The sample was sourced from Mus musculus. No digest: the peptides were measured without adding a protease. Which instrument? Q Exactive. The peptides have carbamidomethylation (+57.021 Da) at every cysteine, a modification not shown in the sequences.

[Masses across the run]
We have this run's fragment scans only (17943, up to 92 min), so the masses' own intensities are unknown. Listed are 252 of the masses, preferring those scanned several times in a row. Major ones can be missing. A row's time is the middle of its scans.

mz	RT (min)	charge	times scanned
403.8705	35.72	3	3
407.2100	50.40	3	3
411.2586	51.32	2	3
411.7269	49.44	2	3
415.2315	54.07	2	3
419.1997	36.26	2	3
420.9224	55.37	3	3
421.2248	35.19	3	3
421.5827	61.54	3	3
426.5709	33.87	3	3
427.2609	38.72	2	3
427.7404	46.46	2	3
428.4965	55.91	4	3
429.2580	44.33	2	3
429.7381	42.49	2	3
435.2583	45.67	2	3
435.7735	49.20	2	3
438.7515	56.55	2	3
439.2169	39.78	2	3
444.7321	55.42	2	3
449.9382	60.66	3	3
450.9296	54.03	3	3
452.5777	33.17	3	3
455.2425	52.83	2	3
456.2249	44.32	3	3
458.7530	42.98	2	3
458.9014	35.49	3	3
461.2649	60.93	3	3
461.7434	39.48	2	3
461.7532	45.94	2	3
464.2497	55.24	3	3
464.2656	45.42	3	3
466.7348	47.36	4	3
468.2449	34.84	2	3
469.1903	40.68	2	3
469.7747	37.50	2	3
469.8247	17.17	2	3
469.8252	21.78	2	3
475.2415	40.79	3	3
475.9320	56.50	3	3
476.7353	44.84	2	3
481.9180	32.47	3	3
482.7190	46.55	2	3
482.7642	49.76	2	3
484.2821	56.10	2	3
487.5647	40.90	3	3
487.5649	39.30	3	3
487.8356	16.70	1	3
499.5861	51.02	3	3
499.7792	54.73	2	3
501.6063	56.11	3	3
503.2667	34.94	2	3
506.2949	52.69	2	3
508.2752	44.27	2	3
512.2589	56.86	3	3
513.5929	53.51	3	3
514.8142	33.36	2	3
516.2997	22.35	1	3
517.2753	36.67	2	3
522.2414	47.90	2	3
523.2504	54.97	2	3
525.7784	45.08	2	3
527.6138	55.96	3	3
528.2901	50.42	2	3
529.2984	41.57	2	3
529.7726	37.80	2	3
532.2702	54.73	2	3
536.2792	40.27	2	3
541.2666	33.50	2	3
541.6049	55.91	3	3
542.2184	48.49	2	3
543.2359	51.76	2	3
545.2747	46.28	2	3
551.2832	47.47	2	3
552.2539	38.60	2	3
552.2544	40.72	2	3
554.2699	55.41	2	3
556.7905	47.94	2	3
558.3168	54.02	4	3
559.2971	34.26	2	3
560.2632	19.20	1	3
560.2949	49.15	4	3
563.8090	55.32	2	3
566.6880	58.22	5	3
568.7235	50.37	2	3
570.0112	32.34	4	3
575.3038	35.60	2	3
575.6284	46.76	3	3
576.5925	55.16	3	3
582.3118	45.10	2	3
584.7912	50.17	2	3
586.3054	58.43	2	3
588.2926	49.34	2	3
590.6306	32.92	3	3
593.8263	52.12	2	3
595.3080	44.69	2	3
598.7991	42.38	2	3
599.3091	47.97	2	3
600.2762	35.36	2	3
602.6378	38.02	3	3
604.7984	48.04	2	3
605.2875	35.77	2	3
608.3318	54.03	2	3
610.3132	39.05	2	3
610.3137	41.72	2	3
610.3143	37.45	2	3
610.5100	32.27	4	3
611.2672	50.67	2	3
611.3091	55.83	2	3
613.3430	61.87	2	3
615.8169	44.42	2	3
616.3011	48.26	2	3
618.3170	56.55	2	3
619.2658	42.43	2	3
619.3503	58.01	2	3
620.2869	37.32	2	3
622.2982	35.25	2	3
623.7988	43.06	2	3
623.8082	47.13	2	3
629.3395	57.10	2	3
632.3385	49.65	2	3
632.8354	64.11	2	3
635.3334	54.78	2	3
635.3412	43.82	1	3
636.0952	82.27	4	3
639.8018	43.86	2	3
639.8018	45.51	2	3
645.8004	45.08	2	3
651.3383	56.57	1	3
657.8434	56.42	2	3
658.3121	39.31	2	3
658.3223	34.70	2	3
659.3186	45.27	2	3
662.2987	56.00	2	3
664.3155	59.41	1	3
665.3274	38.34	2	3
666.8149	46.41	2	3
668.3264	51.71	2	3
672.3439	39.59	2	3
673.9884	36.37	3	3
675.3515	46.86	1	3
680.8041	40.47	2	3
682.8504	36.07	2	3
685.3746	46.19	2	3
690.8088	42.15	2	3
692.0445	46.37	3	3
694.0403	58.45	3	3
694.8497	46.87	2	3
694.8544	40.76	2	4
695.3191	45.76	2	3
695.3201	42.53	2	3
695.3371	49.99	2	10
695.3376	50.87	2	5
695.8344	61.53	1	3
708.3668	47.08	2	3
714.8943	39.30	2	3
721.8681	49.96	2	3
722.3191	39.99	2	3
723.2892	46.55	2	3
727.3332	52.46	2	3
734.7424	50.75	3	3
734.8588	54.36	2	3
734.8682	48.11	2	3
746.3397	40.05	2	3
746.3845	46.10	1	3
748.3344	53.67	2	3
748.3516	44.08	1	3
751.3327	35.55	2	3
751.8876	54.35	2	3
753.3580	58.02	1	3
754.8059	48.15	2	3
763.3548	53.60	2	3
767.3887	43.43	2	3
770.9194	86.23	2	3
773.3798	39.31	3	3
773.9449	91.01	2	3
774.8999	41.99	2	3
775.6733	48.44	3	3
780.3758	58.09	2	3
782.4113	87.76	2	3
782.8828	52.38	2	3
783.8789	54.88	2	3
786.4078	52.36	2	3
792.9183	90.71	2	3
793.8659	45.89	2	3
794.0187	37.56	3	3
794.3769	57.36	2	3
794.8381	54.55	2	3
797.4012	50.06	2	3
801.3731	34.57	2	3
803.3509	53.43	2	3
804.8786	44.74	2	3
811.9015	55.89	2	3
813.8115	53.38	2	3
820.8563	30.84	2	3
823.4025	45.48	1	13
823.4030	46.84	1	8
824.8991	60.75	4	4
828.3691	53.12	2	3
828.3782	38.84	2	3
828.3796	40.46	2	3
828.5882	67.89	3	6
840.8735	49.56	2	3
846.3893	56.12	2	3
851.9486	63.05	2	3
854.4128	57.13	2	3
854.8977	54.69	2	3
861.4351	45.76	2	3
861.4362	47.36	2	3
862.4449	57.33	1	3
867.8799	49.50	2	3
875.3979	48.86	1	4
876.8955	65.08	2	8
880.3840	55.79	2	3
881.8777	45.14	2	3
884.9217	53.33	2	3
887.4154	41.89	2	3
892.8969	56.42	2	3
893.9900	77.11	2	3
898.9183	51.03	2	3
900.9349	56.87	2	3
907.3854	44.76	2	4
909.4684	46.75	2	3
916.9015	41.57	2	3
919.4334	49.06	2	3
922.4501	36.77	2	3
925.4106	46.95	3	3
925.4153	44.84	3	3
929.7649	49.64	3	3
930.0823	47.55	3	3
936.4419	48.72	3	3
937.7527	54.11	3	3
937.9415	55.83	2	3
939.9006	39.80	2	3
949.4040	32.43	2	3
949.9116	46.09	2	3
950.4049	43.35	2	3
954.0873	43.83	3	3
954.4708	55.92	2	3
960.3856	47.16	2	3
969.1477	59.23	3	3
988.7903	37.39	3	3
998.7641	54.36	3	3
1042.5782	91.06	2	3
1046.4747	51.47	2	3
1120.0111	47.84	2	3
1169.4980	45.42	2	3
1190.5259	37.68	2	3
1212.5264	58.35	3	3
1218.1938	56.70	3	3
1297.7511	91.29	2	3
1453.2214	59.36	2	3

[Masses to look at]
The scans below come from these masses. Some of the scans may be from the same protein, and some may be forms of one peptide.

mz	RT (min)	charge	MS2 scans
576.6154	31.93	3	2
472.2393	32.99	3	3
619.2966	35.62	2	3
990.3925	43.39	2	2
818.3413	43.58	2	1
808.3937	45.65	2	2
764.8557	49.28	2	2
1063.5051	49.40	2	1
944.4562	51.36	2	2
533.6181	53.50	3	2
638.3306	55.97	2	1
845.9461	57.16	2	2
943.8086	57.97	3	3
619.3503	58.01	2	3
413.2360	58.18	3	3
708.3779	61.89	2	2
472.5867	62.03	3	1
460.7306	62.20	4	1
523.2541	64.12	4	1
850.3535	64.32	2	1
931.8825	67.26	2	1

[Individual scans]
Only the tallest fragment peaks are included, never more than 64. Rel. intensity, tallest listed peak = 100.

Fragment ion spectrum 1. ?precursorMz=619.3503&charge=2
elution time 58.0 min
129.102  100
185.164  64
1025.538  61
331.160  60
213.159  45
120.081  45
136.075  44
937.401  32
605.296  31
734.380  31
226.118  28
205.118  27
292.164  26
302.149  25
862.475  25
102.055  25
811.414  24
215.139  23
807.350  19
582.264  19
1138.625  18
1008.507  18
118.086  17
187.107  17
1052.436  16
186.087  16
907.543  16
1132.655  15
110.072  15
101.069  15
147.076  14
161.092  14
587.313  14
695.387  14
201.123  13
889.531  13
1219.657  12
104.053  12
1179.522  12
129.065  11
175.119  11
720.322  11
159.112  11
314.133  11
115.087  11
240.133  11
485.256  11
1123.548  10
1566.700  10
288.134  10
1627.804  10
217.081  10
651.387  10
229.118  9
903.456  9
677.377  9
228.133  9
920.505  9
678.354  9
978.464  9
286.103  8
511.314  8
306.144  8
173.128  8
Top hit: VLYKFKQPQS
Conf.: 99%
From: Amine oxidase [flavin-containing] A (Maoa, Q64133)
Fragment annotation:
101.069  immonium Q
120.081  immonium F
136.075  immonium Y
185.164  a(2)
213.159  b(2)
217.081  y(2)-NH3
314.133  y(3)-NH3
331.160  y(3)
587.313  y(5)
651.387  b(5)
734.380  y(6)
862.475  y(7)
889.531  b(7)-H2O
907.543  b(7)
1008.507  y(8)-NH3
1025.538  y(8)
1132.655  b(9)
1138.625  y(9)

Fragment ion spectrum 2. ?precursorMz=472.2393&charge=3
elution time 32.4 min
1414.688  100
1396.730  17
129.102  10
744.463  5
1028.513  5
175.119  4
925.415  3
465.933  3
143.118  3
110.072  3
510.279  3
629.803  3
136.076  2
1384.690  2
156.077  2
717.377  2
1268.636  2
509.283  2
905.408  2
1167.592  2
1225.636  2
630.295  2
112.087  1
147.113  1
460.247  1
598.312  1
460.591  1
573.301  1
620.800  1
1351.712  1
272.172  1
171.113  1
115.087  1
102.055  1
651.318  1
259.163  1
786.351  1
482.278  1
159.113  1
Top hit: [+42.0106]-STRSVSSSSYRR
Conf.: 90%
From: Vimentin (Vim, P20152)
Fragment annotation:
102.055  a(1)
112.087  immonium R-NH3
136.076  immonium Y
175.119  y(1)
573.301  b(5)
620.800  b(11) 2+
651.318  y(5)-NH3
1028.513  y(9)
1167.592  y(10)-NH3
1268.636  y(11)-NH3

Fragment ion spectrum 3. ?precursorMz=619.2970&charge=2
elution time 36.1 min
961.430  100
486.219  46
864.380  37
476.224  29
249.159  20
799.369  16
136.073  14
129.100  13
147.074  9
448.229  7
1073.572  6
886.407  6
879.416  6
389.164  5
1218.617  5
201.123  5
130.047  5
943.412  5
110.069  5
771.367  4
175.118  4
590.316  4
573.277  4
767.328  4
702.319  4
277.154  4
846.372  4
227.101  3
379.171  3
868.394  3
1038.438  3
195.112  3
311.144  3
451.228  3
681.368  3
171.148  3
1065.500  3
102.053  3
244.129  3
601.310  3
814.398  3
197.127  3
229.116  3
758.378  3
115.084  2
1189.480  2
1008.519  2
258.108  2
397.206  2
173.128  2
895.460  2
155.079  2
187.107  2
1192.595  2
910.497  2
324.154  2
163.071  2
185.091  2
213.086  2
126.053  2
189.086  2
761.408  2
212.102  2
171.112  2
Top hit: YIPPSGHPPESG
Conf.: 99%
From: Lipoma-preferred partner homolog (Lpp, Q8BFW7)
Fragment annotation:
102.053  immonium E
110.069  immonium H
136.073  immonium Y
163.071  y(2)
185.091  internal PS
195.112  internal PP
227.101  internal PE
249.159  a(2)
277.154  b(2)
324.154  internal PPE
379.171  internal PSGH
389.164  y(4)
476.224  internal PPSGH
486.219  y(5)
573.277  internal PPSGHP
767.328  y(8)
846.372  y(9)-H2O
864.380  y(9)
943.412  y(10)-H2O
961.430  y(10)

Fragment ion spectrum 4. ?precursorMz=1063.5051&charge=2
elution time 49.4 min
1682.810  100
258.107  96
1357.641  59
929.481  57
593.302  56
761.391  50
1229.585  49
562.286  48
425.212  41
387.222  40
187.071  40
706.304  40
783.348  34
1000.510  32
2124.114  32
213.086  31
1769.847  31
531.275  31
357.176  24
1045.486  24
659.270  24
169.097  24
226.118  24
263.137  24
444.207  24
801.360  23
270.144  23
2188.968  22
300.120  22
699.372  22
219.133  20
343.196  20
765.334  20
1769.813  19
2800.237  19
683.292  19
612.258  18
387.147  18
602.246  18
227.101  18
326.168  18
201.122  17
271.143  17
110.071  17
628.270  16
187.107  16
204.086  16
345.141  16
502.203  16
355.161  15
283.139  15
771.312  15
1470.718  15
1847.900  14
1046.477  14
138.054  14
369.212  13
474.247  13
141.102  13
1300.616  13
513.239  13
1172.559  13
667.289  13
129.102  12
Top hit: DAAVSPDLGAGGDAPAPAPAPAHT
Conf.: 90%
From: Diacylglycerol O-acyltransferase 1 (Dgat1, Q9Z2A7)
Fragment annotation:
110.071  immonium H
141.102  internal AP-CO
169.097  internal AP
187.071  b(2)
187.107  internal VS
213.086  internal PD
258.107  b(3)
300.120  internal SPD
326.168  internal PDL
355.161  internal DAPA
357.176  b(4)
425.212  y(4)
444.207  b(5)
474.247  internal PAPAH
593.302  y(6)
761.391  y(8)
929.481  y(10)
1000.510  y(11)
1172.559  y(13)
1229.585  y(14)
1300.616  y(15)
1357.641  y(16)
1470.718  y(17)
1682.810  y(19)
1769.847  y(20)

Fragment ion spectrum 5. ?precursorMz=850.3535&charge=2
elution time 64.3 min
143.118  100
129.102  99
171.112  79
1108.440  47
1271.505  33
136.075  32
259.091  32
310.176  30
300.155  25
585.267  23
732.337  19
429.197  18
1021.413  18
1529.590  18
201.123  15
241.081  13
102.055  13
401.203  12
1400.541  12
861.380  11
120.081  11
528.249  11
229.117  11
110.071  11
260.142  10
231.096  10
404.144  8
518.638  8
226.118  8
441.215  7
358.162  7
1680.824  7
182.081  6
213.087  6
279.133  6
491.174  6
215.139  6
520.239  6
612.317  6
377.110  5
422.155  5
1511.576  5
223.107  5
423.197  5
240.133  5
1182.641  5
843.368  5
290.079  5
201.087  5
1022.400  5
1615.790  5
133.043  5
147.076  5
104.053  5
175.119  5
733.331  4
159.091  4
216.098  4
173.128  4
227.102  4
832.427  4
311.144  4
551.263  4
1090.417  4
Top hit: AVEEYSCEFGSMKY
Conf.: 99%
From: Solute carrier family 25 member 3 (Slc25a3, Q8VEM8)
Fragment annotation:
102.055  immonium E
104.053  immonium M
120.081  immonium F
133.043  immonium C(cam)
136.075  immonium Y
143.118  a(2)
171.112  b(2)
182.081  y(1)
201.123  internal VE-CO
229.117  internal VE
231.096  internal EE-CO
241.081  internal EE-H2O
259.091  internal EE
260.142  internal MK
290.079  internal CE
300.155  b(3)
310.176  y(2)
358.162  internal VEE
377.110  internal SCE
401.203  a(4)
404.144  internal EEY-H2O
422.155  internal EEY
429.197  b(4)
441.215  y(3)
528.249  y(4)
585.267  y(5)
732.337  y(6)
843.368  y(7)-H2O
861.380  y(7)
1021.413  y(8)
1108.440  y(9)
1271.505  y(10)
1400.541  y(11)
1511.576  y(12)-H2O
1529.590  y(12)

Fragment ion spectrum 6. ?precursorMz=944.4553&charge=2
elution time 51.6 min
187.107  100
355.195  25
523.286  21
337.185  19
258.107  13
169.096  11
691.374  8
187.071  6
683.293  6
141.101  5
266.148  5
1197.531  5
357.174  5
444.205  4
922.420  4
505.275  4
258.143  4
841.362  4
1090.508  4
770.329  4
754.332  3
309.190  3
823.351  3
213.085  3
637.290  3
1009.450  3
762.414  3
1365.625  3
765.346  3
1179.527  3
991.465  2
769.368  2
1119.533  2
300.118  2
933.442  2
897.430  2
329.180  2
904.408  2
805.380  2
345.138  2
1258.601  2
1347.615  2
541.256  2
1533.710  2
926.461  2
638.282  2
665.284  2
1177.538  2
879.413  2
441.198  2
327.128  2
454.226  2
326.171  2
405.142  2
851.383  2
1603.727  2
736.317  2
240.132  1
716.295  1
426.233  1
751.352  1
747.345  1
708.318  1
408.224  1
Relative to scan 4, this peptide measures about 238.10 Da lighter. The peaks in common include scan 4's b(2), b(3), b(4) and b(5). Moved by the same mass: scan 4's y(4) to 187.107 (y(2) here), y(6) to 355.195 (y(4) here), y(8) to 523.286 (y(6) here), y(10) to 691.374 (y(8) here), y(11) to 762.414 (y(9) here).
Top hit: DAAVSPDLGAGGDAPAPAPAPA
Conf.: 99%
From: Diacylglycerol O-acyltransferase 1 (Dgat1, Q9Z2A7)
Fragment annotation:
169.096  y(2)-H2O
187.071  b(2)
187.107  y(2)
213.085  internal PD
240.132  y(3)-H2O
258.107  b(3)
258.143  y(3)
266.148  internal PAP
300.118  internal SPD
326.171  internal PDL
329.180  a(4)
337.185  y(4)-H2O
355.195  y(4)
357.174  b(4)
426.233  y(5)
444.205  b(5)
454.226  internal PDLGA
505.275  internal PAPAPA
523.286  y(6)
541.256  b(6)
638.282  b(7)-H2O
691.374  y(8)
751.352  b(8)-H2O
762.414  y(9)
769.368  b(8)
879.413  b(10)-H2O
897.430  b(10)
991.465  y(12)
1119.533  y(14)
1179.527  b(14)-H2O
1197.531  b(14)
1347.615  b(16)-H2O
1365.625  b(16)
1533.710  b(18)

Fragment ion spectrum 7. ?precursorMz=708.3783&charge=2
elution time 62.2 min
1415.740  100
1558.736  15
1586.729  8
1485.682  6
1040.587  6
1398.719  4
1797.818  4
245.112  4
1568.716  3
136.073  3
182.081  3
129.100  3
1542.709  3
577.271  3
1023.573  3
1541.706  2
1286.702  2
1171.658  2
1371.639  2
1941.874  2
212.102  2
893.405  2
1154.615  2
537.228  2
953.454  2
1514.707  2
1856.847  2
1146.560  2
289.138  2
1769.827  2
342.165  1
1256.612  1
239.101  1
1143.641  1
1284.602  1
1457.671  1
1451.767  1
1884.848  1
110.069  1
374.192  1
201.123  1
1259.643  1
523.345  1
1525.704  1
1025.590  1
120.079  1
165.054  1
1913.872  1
Top hit: RLPRPPPPEMPE
Conf.: 90%
From: Solute carrier family 25 member 3 (Slc25a3, Q8VEM8)
Fragment annotation:
245.112  y(2)
523.345  b(4)
893.405  y(8)
1023.573  b(9)-NH3
1040.587  b(9)
1146.560  y(10)
1154.615  b(10)-NH3
1259.643  y(11)
1415.740  parent

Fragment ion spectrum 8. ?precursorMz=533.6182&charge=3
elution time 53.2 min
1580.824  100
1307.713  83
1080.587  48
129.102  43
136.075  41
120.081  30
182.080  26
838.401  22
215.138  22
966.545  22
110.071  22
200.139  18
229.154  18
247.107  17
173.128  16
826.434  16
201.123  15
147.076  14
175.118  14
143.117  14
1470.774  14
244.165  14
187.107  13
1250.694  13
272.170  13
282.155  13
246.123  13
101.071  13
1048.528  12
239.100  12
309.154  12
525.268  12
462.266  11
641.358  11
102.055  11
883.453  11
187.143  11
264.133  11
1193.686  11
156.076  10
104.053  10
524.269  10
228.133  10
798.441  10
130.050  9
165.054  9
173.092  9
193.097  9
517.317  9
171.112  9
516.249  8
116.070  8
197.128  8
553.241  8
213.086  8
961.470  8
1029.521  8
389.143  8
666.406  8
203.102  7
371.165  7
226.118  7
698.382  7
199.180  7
Top hit: QYGGLNSGRPVTPPR
Conf.: 99%
From: Serine/threonine-protein phosphatase PP1-beta catalytic subunit (Ppp1cb, P62141)
Fragment annotation:
101.071  a(1)
136.075  immonium Y
175.118  y(1)
228.133  internal GGL
264.133  a(2)
272.170  y(2)
389.143  b(4)-NH3
966.545  y(9)
1080.587  y(10)
1250.694  y(12)
1307.713  y(13)
1470.774  y(14)

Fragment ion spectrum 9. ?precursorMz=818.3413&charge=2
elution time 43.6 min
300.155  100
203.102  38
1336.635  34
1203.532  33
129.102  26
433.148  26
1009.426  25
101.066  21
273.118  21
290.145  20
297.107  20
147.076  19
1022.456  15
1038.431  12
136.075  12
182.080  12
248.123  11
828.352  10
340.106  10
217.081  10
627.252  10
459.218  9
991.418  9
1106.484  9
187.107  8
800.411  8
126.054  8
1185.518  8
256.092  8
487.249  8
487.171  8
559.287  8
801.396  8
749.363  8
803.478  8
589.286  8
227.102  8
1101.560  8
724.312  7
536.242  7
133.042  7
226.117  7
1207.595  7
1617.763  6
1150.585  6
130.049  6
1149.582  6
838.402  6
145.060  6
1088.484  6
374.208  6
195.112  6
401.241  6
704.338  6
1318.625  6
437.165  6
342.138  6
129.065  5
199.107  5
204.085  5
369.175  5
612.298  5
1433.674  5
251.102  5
Top hit: SGQCPPPPTCVGTDY
Conf.: 99%
From: Lipoma-preferred partner homolog (Lpp, Q8BFW7)
Fragment annotation:
133.042  immonium C(cam)
136.075  immonium Y
145.060  b(2)
182.080  y(1)
256.092  b(3)-NH3
273.118  b(3)
297.107  y(2)
433.148  b(4)
437.165  y(4)-H2O
627.252  b(6)
724.312  b(7)
991.418  y(9)-H2O
1009.426  y(9)
1106.484  y(10)
1185.518  y(11)-H2O
1203.532  y(11)

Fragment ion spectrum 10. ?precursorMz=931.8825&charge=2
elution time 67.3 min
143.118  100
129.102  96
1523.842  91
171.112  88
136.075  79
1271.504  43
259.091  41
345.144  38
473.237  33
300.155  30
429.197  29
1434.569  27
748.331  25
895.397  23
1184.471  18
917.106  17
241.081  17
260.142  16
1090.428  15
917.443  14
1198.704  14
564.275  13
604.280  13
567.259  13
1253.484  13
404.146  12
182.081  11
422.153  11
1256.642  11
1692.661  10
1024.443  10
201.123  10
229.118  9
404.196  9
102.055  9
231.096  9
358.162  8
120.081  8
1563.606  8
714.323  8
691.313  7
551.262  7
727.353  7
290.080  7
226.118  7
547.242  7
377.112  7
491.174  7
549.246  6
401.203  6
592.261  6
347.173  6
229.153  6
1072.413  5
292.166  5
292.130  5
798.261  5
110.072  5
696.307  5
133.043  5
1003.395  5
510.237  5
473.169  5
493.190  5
Compared with scan 5, the neutral mass is about 163.06 Da heavier. Recurring here: that scan's b(2), b(3), b(4) and y(1). Moved by the same mass: scan 5's y(2) to 473.237 (y(3) here), y(3) to 604.280 (y(4) here), y(4) to 691.313 (y(5) here), y(5) to 748.331 (y(6) here), y(6) to 895.397 (y(7) here).
Top hit: AVEEYSCEFGSMKYY
Conf.: 99%
From: Solute carrier family 25 member 3 (Slc25a3, Q8VEM8)
Fragment annotation:
102.055  immonium E
120.081  immonium F
133.043  immonium C(cam)
136.075  immonium Y
143.118  a(2)
171.112  b(2)
182.081  y(1)
201.123  internal VE-CO
229.118  internal VE
231.096  internal EE-CO
241.081  internal EE-H2O
259.091  internal EE
260.142  internal MK
290.080  internal CE
292.130  internal FGS
292.166  internal KY
300.155  b(3)
345.144  y(2)
347.173  internal SMK
358.162  internal VEE
377.112  internal SCE
401.203  a(4)
404.146  internal EEY-H2O
404.196  internal GSMK
422.153  internal EEY
429.197  b(4)
473.237  y(3)
510.237  internal SMKY
592.261  b(5)
604.280  y(4)
691.313  y(5)
748.331  y(6)
895.397  y(7)
1024.443  y(8)
1184.471  y(9)
1253.484  y(10)-H2O
1271.504  y(10)
1434.569  y(11)
1563.606  y(12)
1692.661  y(13)

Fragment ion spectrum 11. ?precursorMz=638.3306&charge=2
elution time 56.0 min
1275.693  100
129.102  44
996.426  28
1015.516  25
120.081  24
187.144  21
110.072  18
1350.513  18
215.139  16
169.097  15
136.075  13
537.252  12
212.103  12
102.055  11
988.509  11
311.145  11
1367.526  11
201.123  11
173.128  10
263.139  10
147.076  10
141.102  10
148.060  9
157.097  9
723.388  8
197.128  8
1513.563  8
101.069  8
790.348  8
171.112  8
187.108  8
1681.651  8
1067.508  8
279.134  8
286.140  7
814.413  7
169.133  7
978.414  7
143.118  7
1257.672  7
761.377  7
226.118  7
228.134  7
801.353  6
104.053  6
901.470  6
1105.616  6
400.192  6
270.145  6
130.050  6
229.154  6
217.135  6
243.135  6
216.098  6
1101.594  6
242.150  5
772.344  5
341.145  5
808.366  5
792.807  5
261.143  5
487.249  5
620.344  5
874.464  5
Top hit: SSLNLRETNLE
Conf.: 90%
From: Vimentin (Vim, P20152)
Fragment annotation:
102.055  immonium E
130.050  y(1)-H2O
147.076  a(2)
148.060  y(1)
243.135  y(2)-H2O
261.143  y(2)
270.145  b(3)-H2O
761.377  y(6)
874.464  y(7)
901.470  b(8)
988.509  y(8)
1015.516  b(9)
1101.594  y(9)

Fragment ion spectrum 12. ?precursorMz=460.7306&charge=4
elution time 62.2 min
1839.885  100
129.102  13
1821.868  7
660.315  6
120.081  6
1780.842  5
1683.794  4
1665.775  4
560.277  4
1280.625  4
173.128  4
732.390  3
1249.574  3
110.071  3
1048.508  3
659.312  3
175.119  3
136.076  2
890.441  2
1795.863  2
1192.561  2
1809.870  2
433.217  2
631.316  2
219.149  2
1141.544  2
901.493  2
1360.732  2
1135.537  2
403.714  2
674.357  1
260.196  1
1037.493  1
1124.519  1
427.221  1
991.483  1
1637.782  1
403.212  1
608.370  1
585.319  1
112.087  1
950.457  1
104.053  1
Top hit: RRMFGGSGTSSRPSSNR
Conf.: 99%
From: Vimentin (Vim, P20152)
Fragment annotation:
104.053  immonium M
112.087  immonium R-NH3
120.081  immonium F
175.119  y(1)
427.221  b(3)-NH3
560.277  y(5)
631.316  b(5)-NH3
890.441  y(8)
950.457  b(9)
991.483  y(9)
1037.493  b(10)
1048.508  y(10)
1124.519  b(11)
1135.537  y(11)
1192.561  y(12)
1249.574  y(13)
1280.625  b(12)
1637.782  a(16)
1665.775  b(16)
1683.794  y(16)
1839.885  parent

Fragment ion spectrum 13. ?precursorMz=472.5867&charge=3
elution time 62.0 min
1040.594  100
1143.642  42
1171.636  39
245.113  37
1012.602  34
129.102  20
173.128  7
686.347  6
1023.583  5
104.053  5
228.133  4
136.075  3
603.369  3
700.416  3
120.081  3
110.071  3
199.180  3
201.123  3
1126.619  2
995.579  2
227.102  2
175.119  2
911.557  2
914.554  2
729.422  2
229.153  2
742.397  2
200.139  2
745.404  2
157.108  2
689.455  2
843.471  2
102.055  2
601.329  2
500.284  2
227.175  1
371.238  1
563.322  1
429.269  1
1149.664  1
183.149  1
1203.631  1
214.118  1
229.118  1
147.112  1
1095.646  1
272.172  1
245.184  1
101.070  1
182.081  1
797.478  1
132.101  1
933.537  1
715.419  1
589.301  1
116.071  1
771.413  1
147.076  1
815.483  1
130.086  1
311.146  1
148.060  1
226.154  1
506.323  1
Top hit: RLPRPPPPEMPE
Conf.: 90%
From: Solute carrier family 25 member 3 (Slc25a3, Q8VEM8)
Fragment annotation:
102.055  immonium E
104.053  immonium M
148.060  y(1)
175.119  b(3)-H2O 2+
227.102  y(2)-H2O
245.113  y(2)
506.323  b(4)-NH3
603.369  b(5)-NH3
700.416  b(6)-NH3
797.478  b(7)-NH3
911.557  b(8)
1012.602  a(9)
1040.594  b(9)
1143.642  a(10)
1171.636  b(10)

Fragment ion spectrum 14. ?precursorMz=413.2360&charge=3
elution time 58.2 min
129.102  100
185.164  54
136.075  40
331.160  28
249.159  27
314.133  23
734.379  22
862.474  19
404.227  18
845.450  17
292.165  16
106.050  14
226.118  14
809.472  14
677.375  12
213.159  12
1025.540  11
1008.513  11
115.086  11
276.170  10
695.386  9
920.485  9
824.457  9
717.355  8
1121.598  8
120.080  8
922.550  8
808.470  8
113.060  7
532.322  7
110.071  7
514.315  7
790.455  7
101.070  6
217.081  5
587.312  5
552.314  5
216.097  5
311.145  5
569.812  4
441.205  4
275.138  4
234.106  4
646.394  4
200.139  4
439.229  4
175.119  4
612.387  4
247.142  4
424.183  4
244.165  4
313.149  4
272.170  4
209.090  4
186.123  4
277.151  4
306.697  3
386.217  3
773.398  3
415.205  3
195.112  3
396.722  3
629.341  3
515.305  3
Same neutral mass as scan 1, at another charge and at about the same time. Shared peaks include scan 1's b(2), y(3), y(5), y(6), y(7) and y(8).
Top hit: VLYKFKQPQS
Conf.: 99%
From: Amine oxidase [flavin-containing] A (Maoa, Q64133)
Fragment annotation:
101.070  immonium Q
106.050  y(1)
120.080  immonium F
136.075  immonium Y
185.164  a(2)
213.159  b(2)
216.097  y(2)-H2O
217.081  y(2)-NH3
226.118  internal QP
234.106  y(2)
249.159  internal LY-CO
276.170  internal KF
277.151  internal LY
292.165  internal YK
313.149  y(3)-H2O
314.133  y(3)-NH3
331.160  y(3)
404.227  internal FKQ
439.229  internal YKF
441.205  y(4)-H2O
532.322  internal KFKQ
552.314  internal LYKF
569.812  y(9) 2+
587.312  y(5)
717.355  y(6)-NH3
734.379  y(6)
845.450  y(7)-NH3
862.474  y(7)
1008.513  y(8)-NH3
1025.540  y(8)
1121.598  y(9)-NH3

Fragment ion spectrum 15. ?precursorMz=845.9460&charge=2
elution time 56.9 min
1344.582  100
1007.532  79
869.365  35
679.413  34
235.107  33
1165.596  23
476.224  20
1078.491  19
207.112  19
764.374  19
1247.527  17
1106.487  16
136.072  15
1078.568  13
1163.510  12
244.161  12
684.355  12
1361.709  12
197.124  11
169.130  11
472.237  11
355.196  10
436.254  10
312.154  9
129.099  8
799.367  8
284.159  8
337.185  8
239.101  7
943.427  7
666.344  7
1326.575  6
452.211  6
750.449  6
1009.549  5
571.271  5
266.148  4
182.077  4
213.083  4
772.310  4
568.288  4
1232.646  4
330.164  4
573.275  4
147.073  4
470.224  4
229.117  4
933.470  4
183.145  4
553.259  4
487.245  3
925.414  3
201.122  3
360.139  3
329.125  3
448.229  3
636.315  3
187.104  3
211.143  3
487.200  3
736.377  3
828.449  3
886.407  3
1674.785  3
Top hit: ITDPVSAPCAPPLQPK
Conf.: 90%
From: Lipoma-preferred partner homolog (Lpp, Q8BFW7)
Fragment annotation:
266.148  internal APP
284.159  internal PVS
312.154  b(3)-H2O
329.125  internal APC
330.164  b(3)
355.196  y(3)-NH3
436.254  internal PPLQ
636.315  internal PCAPPL
666.344  b(7)-H2O
679.413  y(6)
684.355  b(7)
750.449  y(7)
1007.532  y(9)
1078.568  y(10)
1165.596  y(11)
1361.709  y(13)
Looks chimeric with: AYIPPSGHPPESGYGY, charge 2, m/z 846.39; its peaks: b(2) 235.107, y(2) 239.101, y(7) 772.310, y(8) 869.365, y(12) 1247.527, y(13) 1344.582

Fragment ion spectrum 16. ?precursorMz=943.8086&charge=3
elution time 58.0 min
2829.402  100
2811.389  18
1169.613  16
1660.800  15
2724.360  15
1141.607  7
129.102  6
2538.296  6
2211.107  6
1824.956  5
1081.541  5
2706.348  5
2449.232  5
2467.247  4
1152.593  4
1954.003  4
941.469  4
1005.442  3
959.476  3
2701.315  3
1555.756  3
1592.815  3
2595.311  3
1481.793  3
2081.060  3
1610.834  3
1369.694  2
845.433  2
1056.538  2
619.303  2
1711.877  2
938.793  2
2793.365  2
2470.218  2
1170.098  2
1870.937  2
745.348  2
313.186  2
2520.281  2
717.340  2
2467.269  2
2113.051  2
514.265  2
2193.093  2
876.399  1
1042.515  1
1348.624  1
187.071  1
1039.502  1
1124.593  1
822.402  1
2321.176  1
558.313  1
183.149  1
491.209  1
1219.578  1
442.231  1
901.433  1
Top hit: no confident match

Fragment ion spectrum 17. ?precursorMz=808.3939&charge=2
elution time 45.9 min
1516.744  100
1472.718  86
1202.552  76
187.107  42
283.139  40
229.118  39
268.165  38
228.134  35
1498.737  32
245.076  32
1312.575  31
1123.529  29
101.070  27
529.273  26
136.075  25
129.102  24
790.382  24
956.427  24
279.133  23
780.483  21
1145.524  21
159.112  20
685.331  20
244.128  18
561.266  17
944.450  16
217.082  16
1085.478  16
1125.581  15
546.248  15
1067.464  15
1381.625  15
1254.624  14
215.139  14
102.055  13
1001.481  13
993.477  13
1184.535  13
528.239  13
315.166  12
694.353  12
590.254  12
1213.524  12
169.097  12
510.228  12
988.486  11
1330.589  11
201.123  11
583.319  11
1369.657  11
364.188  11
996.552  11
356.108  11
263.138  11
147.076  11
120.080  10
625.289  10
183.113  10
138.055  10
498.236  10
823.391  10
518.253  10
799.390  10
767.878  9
Top hit: VSVQGGSGPKVEEDEV
Conf.: 99%
From: Diacylglycerol O-acyltransferase 1 (Dgat1, Q9Z2A7)
Fragment annotation:
101.070  immonium Q
102.055  immonium E
159.112  a(2)
169.097  b(2)-H2O
187.107  b(2)
229.118  y(2)-H2O
268.165  b(3)-H2O
315.166  internal SVQ
685.331  b(14) 2+
799.390  parent-H2O 2+
944.450  y(8)
996.552  b(11)
1001.481  y(9)
1125.581  b(12)
1145.524  y(11)
1184.535  y(12)-H2O
1202.552  y(12)
1254.624  b(13)
1330.589  y(13)
1369.657  b(14)

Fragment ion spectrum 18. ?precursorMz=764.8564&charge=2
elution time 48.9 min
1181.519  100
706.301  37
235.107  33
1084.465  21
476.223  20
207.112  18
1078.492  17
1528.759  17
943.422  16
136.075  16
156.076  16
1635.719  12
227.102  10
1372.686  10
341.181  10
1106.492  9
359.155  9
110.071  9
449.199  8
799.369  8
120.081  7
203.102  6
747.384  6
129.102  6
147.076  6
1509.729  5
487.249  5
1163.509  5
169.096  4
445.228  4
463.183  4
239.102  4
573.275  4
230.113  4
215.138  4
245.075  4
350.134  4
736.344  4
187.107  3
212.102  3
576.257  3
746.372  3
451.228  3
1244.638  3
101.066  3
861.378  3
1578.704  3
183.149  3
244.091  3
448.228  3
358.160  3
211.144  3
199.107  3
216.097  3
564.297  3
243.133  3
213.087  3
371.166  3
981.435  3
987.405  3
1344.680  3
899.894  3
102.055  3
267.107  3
Top hit: AYIPPSGHPPESGYG
Conf.: 90%
From: Lipoma-preferred partner homolog (Lpp, Q8BFW7)
Fragment annotation:
102.055  immonium E
110.071  immonium H
136.075  immonium Y
183.149  internal IP-CO
199.107  internal PE-CO
207.112  a(2)
211.144  internal IP
227.102  internal PE
235.107  b(2)
239.102  y(2)
476.223  internal PPSGH
573.275  internal PPSGHP
706.301  y(7)
987.405  y(10)
1084.465  y(11)
1163.509  y(12)-H2O
1181.519  y(12)

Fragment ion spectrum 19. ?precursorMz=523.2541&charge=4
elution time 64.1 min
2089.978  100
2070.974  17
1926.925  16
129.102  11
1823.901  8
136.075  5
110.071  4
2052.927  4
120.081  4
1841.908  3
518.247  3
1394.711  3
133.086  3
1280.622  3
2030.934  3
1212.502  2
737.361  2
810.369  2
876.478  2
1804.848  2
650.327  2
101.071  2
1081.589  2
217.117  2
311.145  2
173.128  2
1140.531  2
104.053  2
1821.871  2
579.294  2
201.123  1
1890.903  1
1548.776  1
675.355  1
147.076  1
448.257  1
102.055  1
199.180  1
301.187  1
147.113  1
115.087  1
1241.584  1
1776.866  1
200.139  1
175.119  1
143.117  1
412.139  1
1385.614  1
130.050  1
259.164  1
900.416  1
Against scan 12, the neutral mass is about 250.09 Da heavier. Recurring here: scan 12's b(12). Moved by the same mass: that scan's y(5) to 810.369 (y(7) here), y(8) to 1140.531 (y(10) here), y(9) to 1241.584 (y(11) here), y(11) to 1385.614 (y(13) here).
Top hit: RRMFGGSGTSSRPSSNRSY
Conf.: 90%
From: Vimentin (Vim, P20152)
Fragment annotation:
104.053  immonium M
120.081  immonium F
136.075  immonium Y
518.247  y(9)-H2O 2+
810.369  y(7)
1140.531  y(10)
1241.584  y(11)
1280.622  b(12)
1385.614  y(13)
1804.848  b(17)-NH3
1821.871  b(17)
1890.903  b(18)-H2O
2089.978  parent

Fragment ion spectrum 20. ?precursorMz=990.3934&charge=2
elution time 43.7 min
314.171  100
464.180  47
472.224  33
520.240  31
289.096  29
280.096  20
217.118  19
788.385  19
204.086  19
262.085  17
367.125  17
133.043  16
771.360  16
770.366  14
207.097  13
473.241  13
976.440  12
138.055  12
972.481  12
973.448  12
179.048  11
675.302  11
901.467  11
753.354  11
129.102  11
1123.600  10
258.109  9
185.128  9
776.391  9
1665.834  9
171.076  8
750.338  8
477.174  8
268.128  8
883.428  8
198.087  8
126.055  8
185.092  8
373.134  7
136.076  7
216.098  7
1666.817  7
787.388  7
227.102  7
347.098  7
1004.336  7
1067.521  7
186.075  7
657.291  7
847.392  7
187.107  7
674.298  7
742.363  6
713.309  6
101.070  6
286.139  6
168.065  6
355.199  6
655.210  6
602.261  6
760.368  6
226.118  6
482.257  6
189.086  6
Top hit: LATSCSLNEYGECQCTS
Conf.: 90%
From: Epithelial cell adhesion molecule (Epcam, Q99JW5)
Fragment annotation:
101.070  immonium Q
133.043  immonium C(cam)
136.076  immonium Y
185.128  b(2)
189.086  y(2)-H2O
207.097  y(2)
355.199  b(4)-H2O
367.125  y(3)
477.174  y(4)-H2O
602.261  b(6)-H2O
655.210  y(5)
847.392  b(8)
976.440  b(9)
1004.336  y(8)

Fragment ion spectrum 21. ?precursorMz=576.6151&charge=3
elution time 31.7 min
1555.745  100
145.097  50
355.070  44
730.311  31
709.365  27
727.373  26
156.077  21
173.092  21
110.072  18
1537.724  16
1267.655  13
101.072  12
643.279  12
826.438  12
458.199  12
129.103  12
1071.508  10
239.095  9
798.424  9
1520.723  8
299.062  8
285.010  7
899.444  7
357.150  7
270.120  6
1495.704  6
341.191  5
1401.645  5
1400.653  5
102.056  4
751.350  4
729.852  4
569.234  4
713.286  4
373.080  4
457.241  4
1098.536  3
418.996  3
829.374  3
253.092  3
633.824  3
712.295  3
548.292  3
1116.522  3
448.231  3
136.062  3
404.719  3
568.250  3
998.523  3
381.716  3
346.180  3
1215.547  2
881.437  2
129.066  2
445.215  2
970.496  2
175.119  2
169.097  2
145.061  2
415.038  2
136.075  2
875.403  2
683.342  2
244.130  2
Top hit: TAPSRPTSTVSGQTSNH
Conf.: 99%
From: Ensconsin (Map7, O88735)
Fragment annotation:
101.072  immonium Q
110.072  immonium H
145.061  internal SG
145.097  a(2)
156.077  y(1)
169.097  internal AP
173.092  b(2)
244.130  internal VSG
253.092  y(2)-NH3
270.120  y(2)
341.191  internal PSR
357.150  y(3)
458.199  y(4)
568.250  y(5)-H2O
569.234  y(5)-NH3
643.279  y(6)
712.295  y(7)-H2O
713.286  y(7)-NH3
729.852  b(15) 2+
730.311  y(7)
829.374  y(8)
881.437  b(9)-H2O
899.444  b(9)
998.523  b(10)
1215.547  y(12)
1537.724  y(15)-H2O
1555.745  y(15)

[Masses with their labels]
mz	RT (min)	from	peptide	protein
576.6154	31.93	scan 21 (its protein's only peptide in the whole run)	TAPSRPTSTVSGQTSNH	Map7 (rests on one peptide)
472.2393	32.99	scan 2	[+42.0106]-STRSVSSSSYRR	Vim
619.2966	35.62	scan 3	YIPPSGHPPESG	Lpp
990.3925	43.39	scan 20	LATSCSLNEYGECQCTS	Epcam
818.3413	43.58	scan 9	SGQCPPPPTCVGTDY	Lpp
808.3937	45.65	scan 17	VSVQGGSGPKVEEDEV	Dgat1
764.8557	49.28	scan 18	AYIPPSGHPPESGYG	Lpp
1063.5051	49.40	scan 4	DAAVSPDLGAGGDAPAPAPAPAHT	Dgat1
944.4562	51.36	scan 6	DAAVSPDLGAGGDAPAPAPAPA	Dgat1
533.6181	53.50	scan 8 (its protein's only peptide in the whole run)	QYGGLNSGRPVTPPR	Ppp1cb (rests on one peptide)
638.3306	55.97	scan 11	SSLNLRETNLE	Vim
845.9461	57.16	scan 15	ITDPVSAPCAPPLQPK	Lpp
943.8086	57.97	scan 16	no label	-
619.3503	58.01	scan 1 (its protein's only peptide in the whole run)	VLYKFKQPQS	Maoa (rests on one peptide)
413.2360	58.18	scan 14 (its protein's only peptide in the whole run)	VLYKFKQPQS	Maoa (rests on one peptide)
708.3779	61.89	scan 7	RLPRPPPPEMPE	Slc25a3
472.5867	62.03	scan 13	RLPRPPPPEMPE	Slc25a3
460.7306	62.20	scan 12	RRMFGGSGTSSRPSSNR	Vim
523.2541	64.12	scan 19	RRMFGGSGTSSRPSSNRSY	Vim
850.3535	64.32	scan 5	AVEEYSCEFGSMKY	Slc25a3
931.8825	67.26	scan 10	AVEEYSCEFGSMKYY	Slc25a3

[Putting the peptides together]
- Scans 2, 11, 12 and 19: 4 peptides of Vimentin (Vim, P20152). These scans cover residues 2-30 and 419-429 of its 466 residues.
- Scans 3, 9, 15 and 18: 4 peptides of Lipoma-preferred partner homolog (Lpp, Q8BFW7). These scans cover residues 260-289 and 357-372 of its 613 residues.
- Scans 4, 6 and 17: 3 peptides of Diacylglycerol O-acyltransferase 1 (Dgat1, Q9Z2A7). These scans cover residues 19-34 and 36-59 of its 498 residues.
- Scans 5, 7, 10 and 13: 3 peptides of Solute carrier family 25 member 3 (Slc25a3, Q8VEM8). These scans cover residues 46-60 and 336-347 of its 357 residues.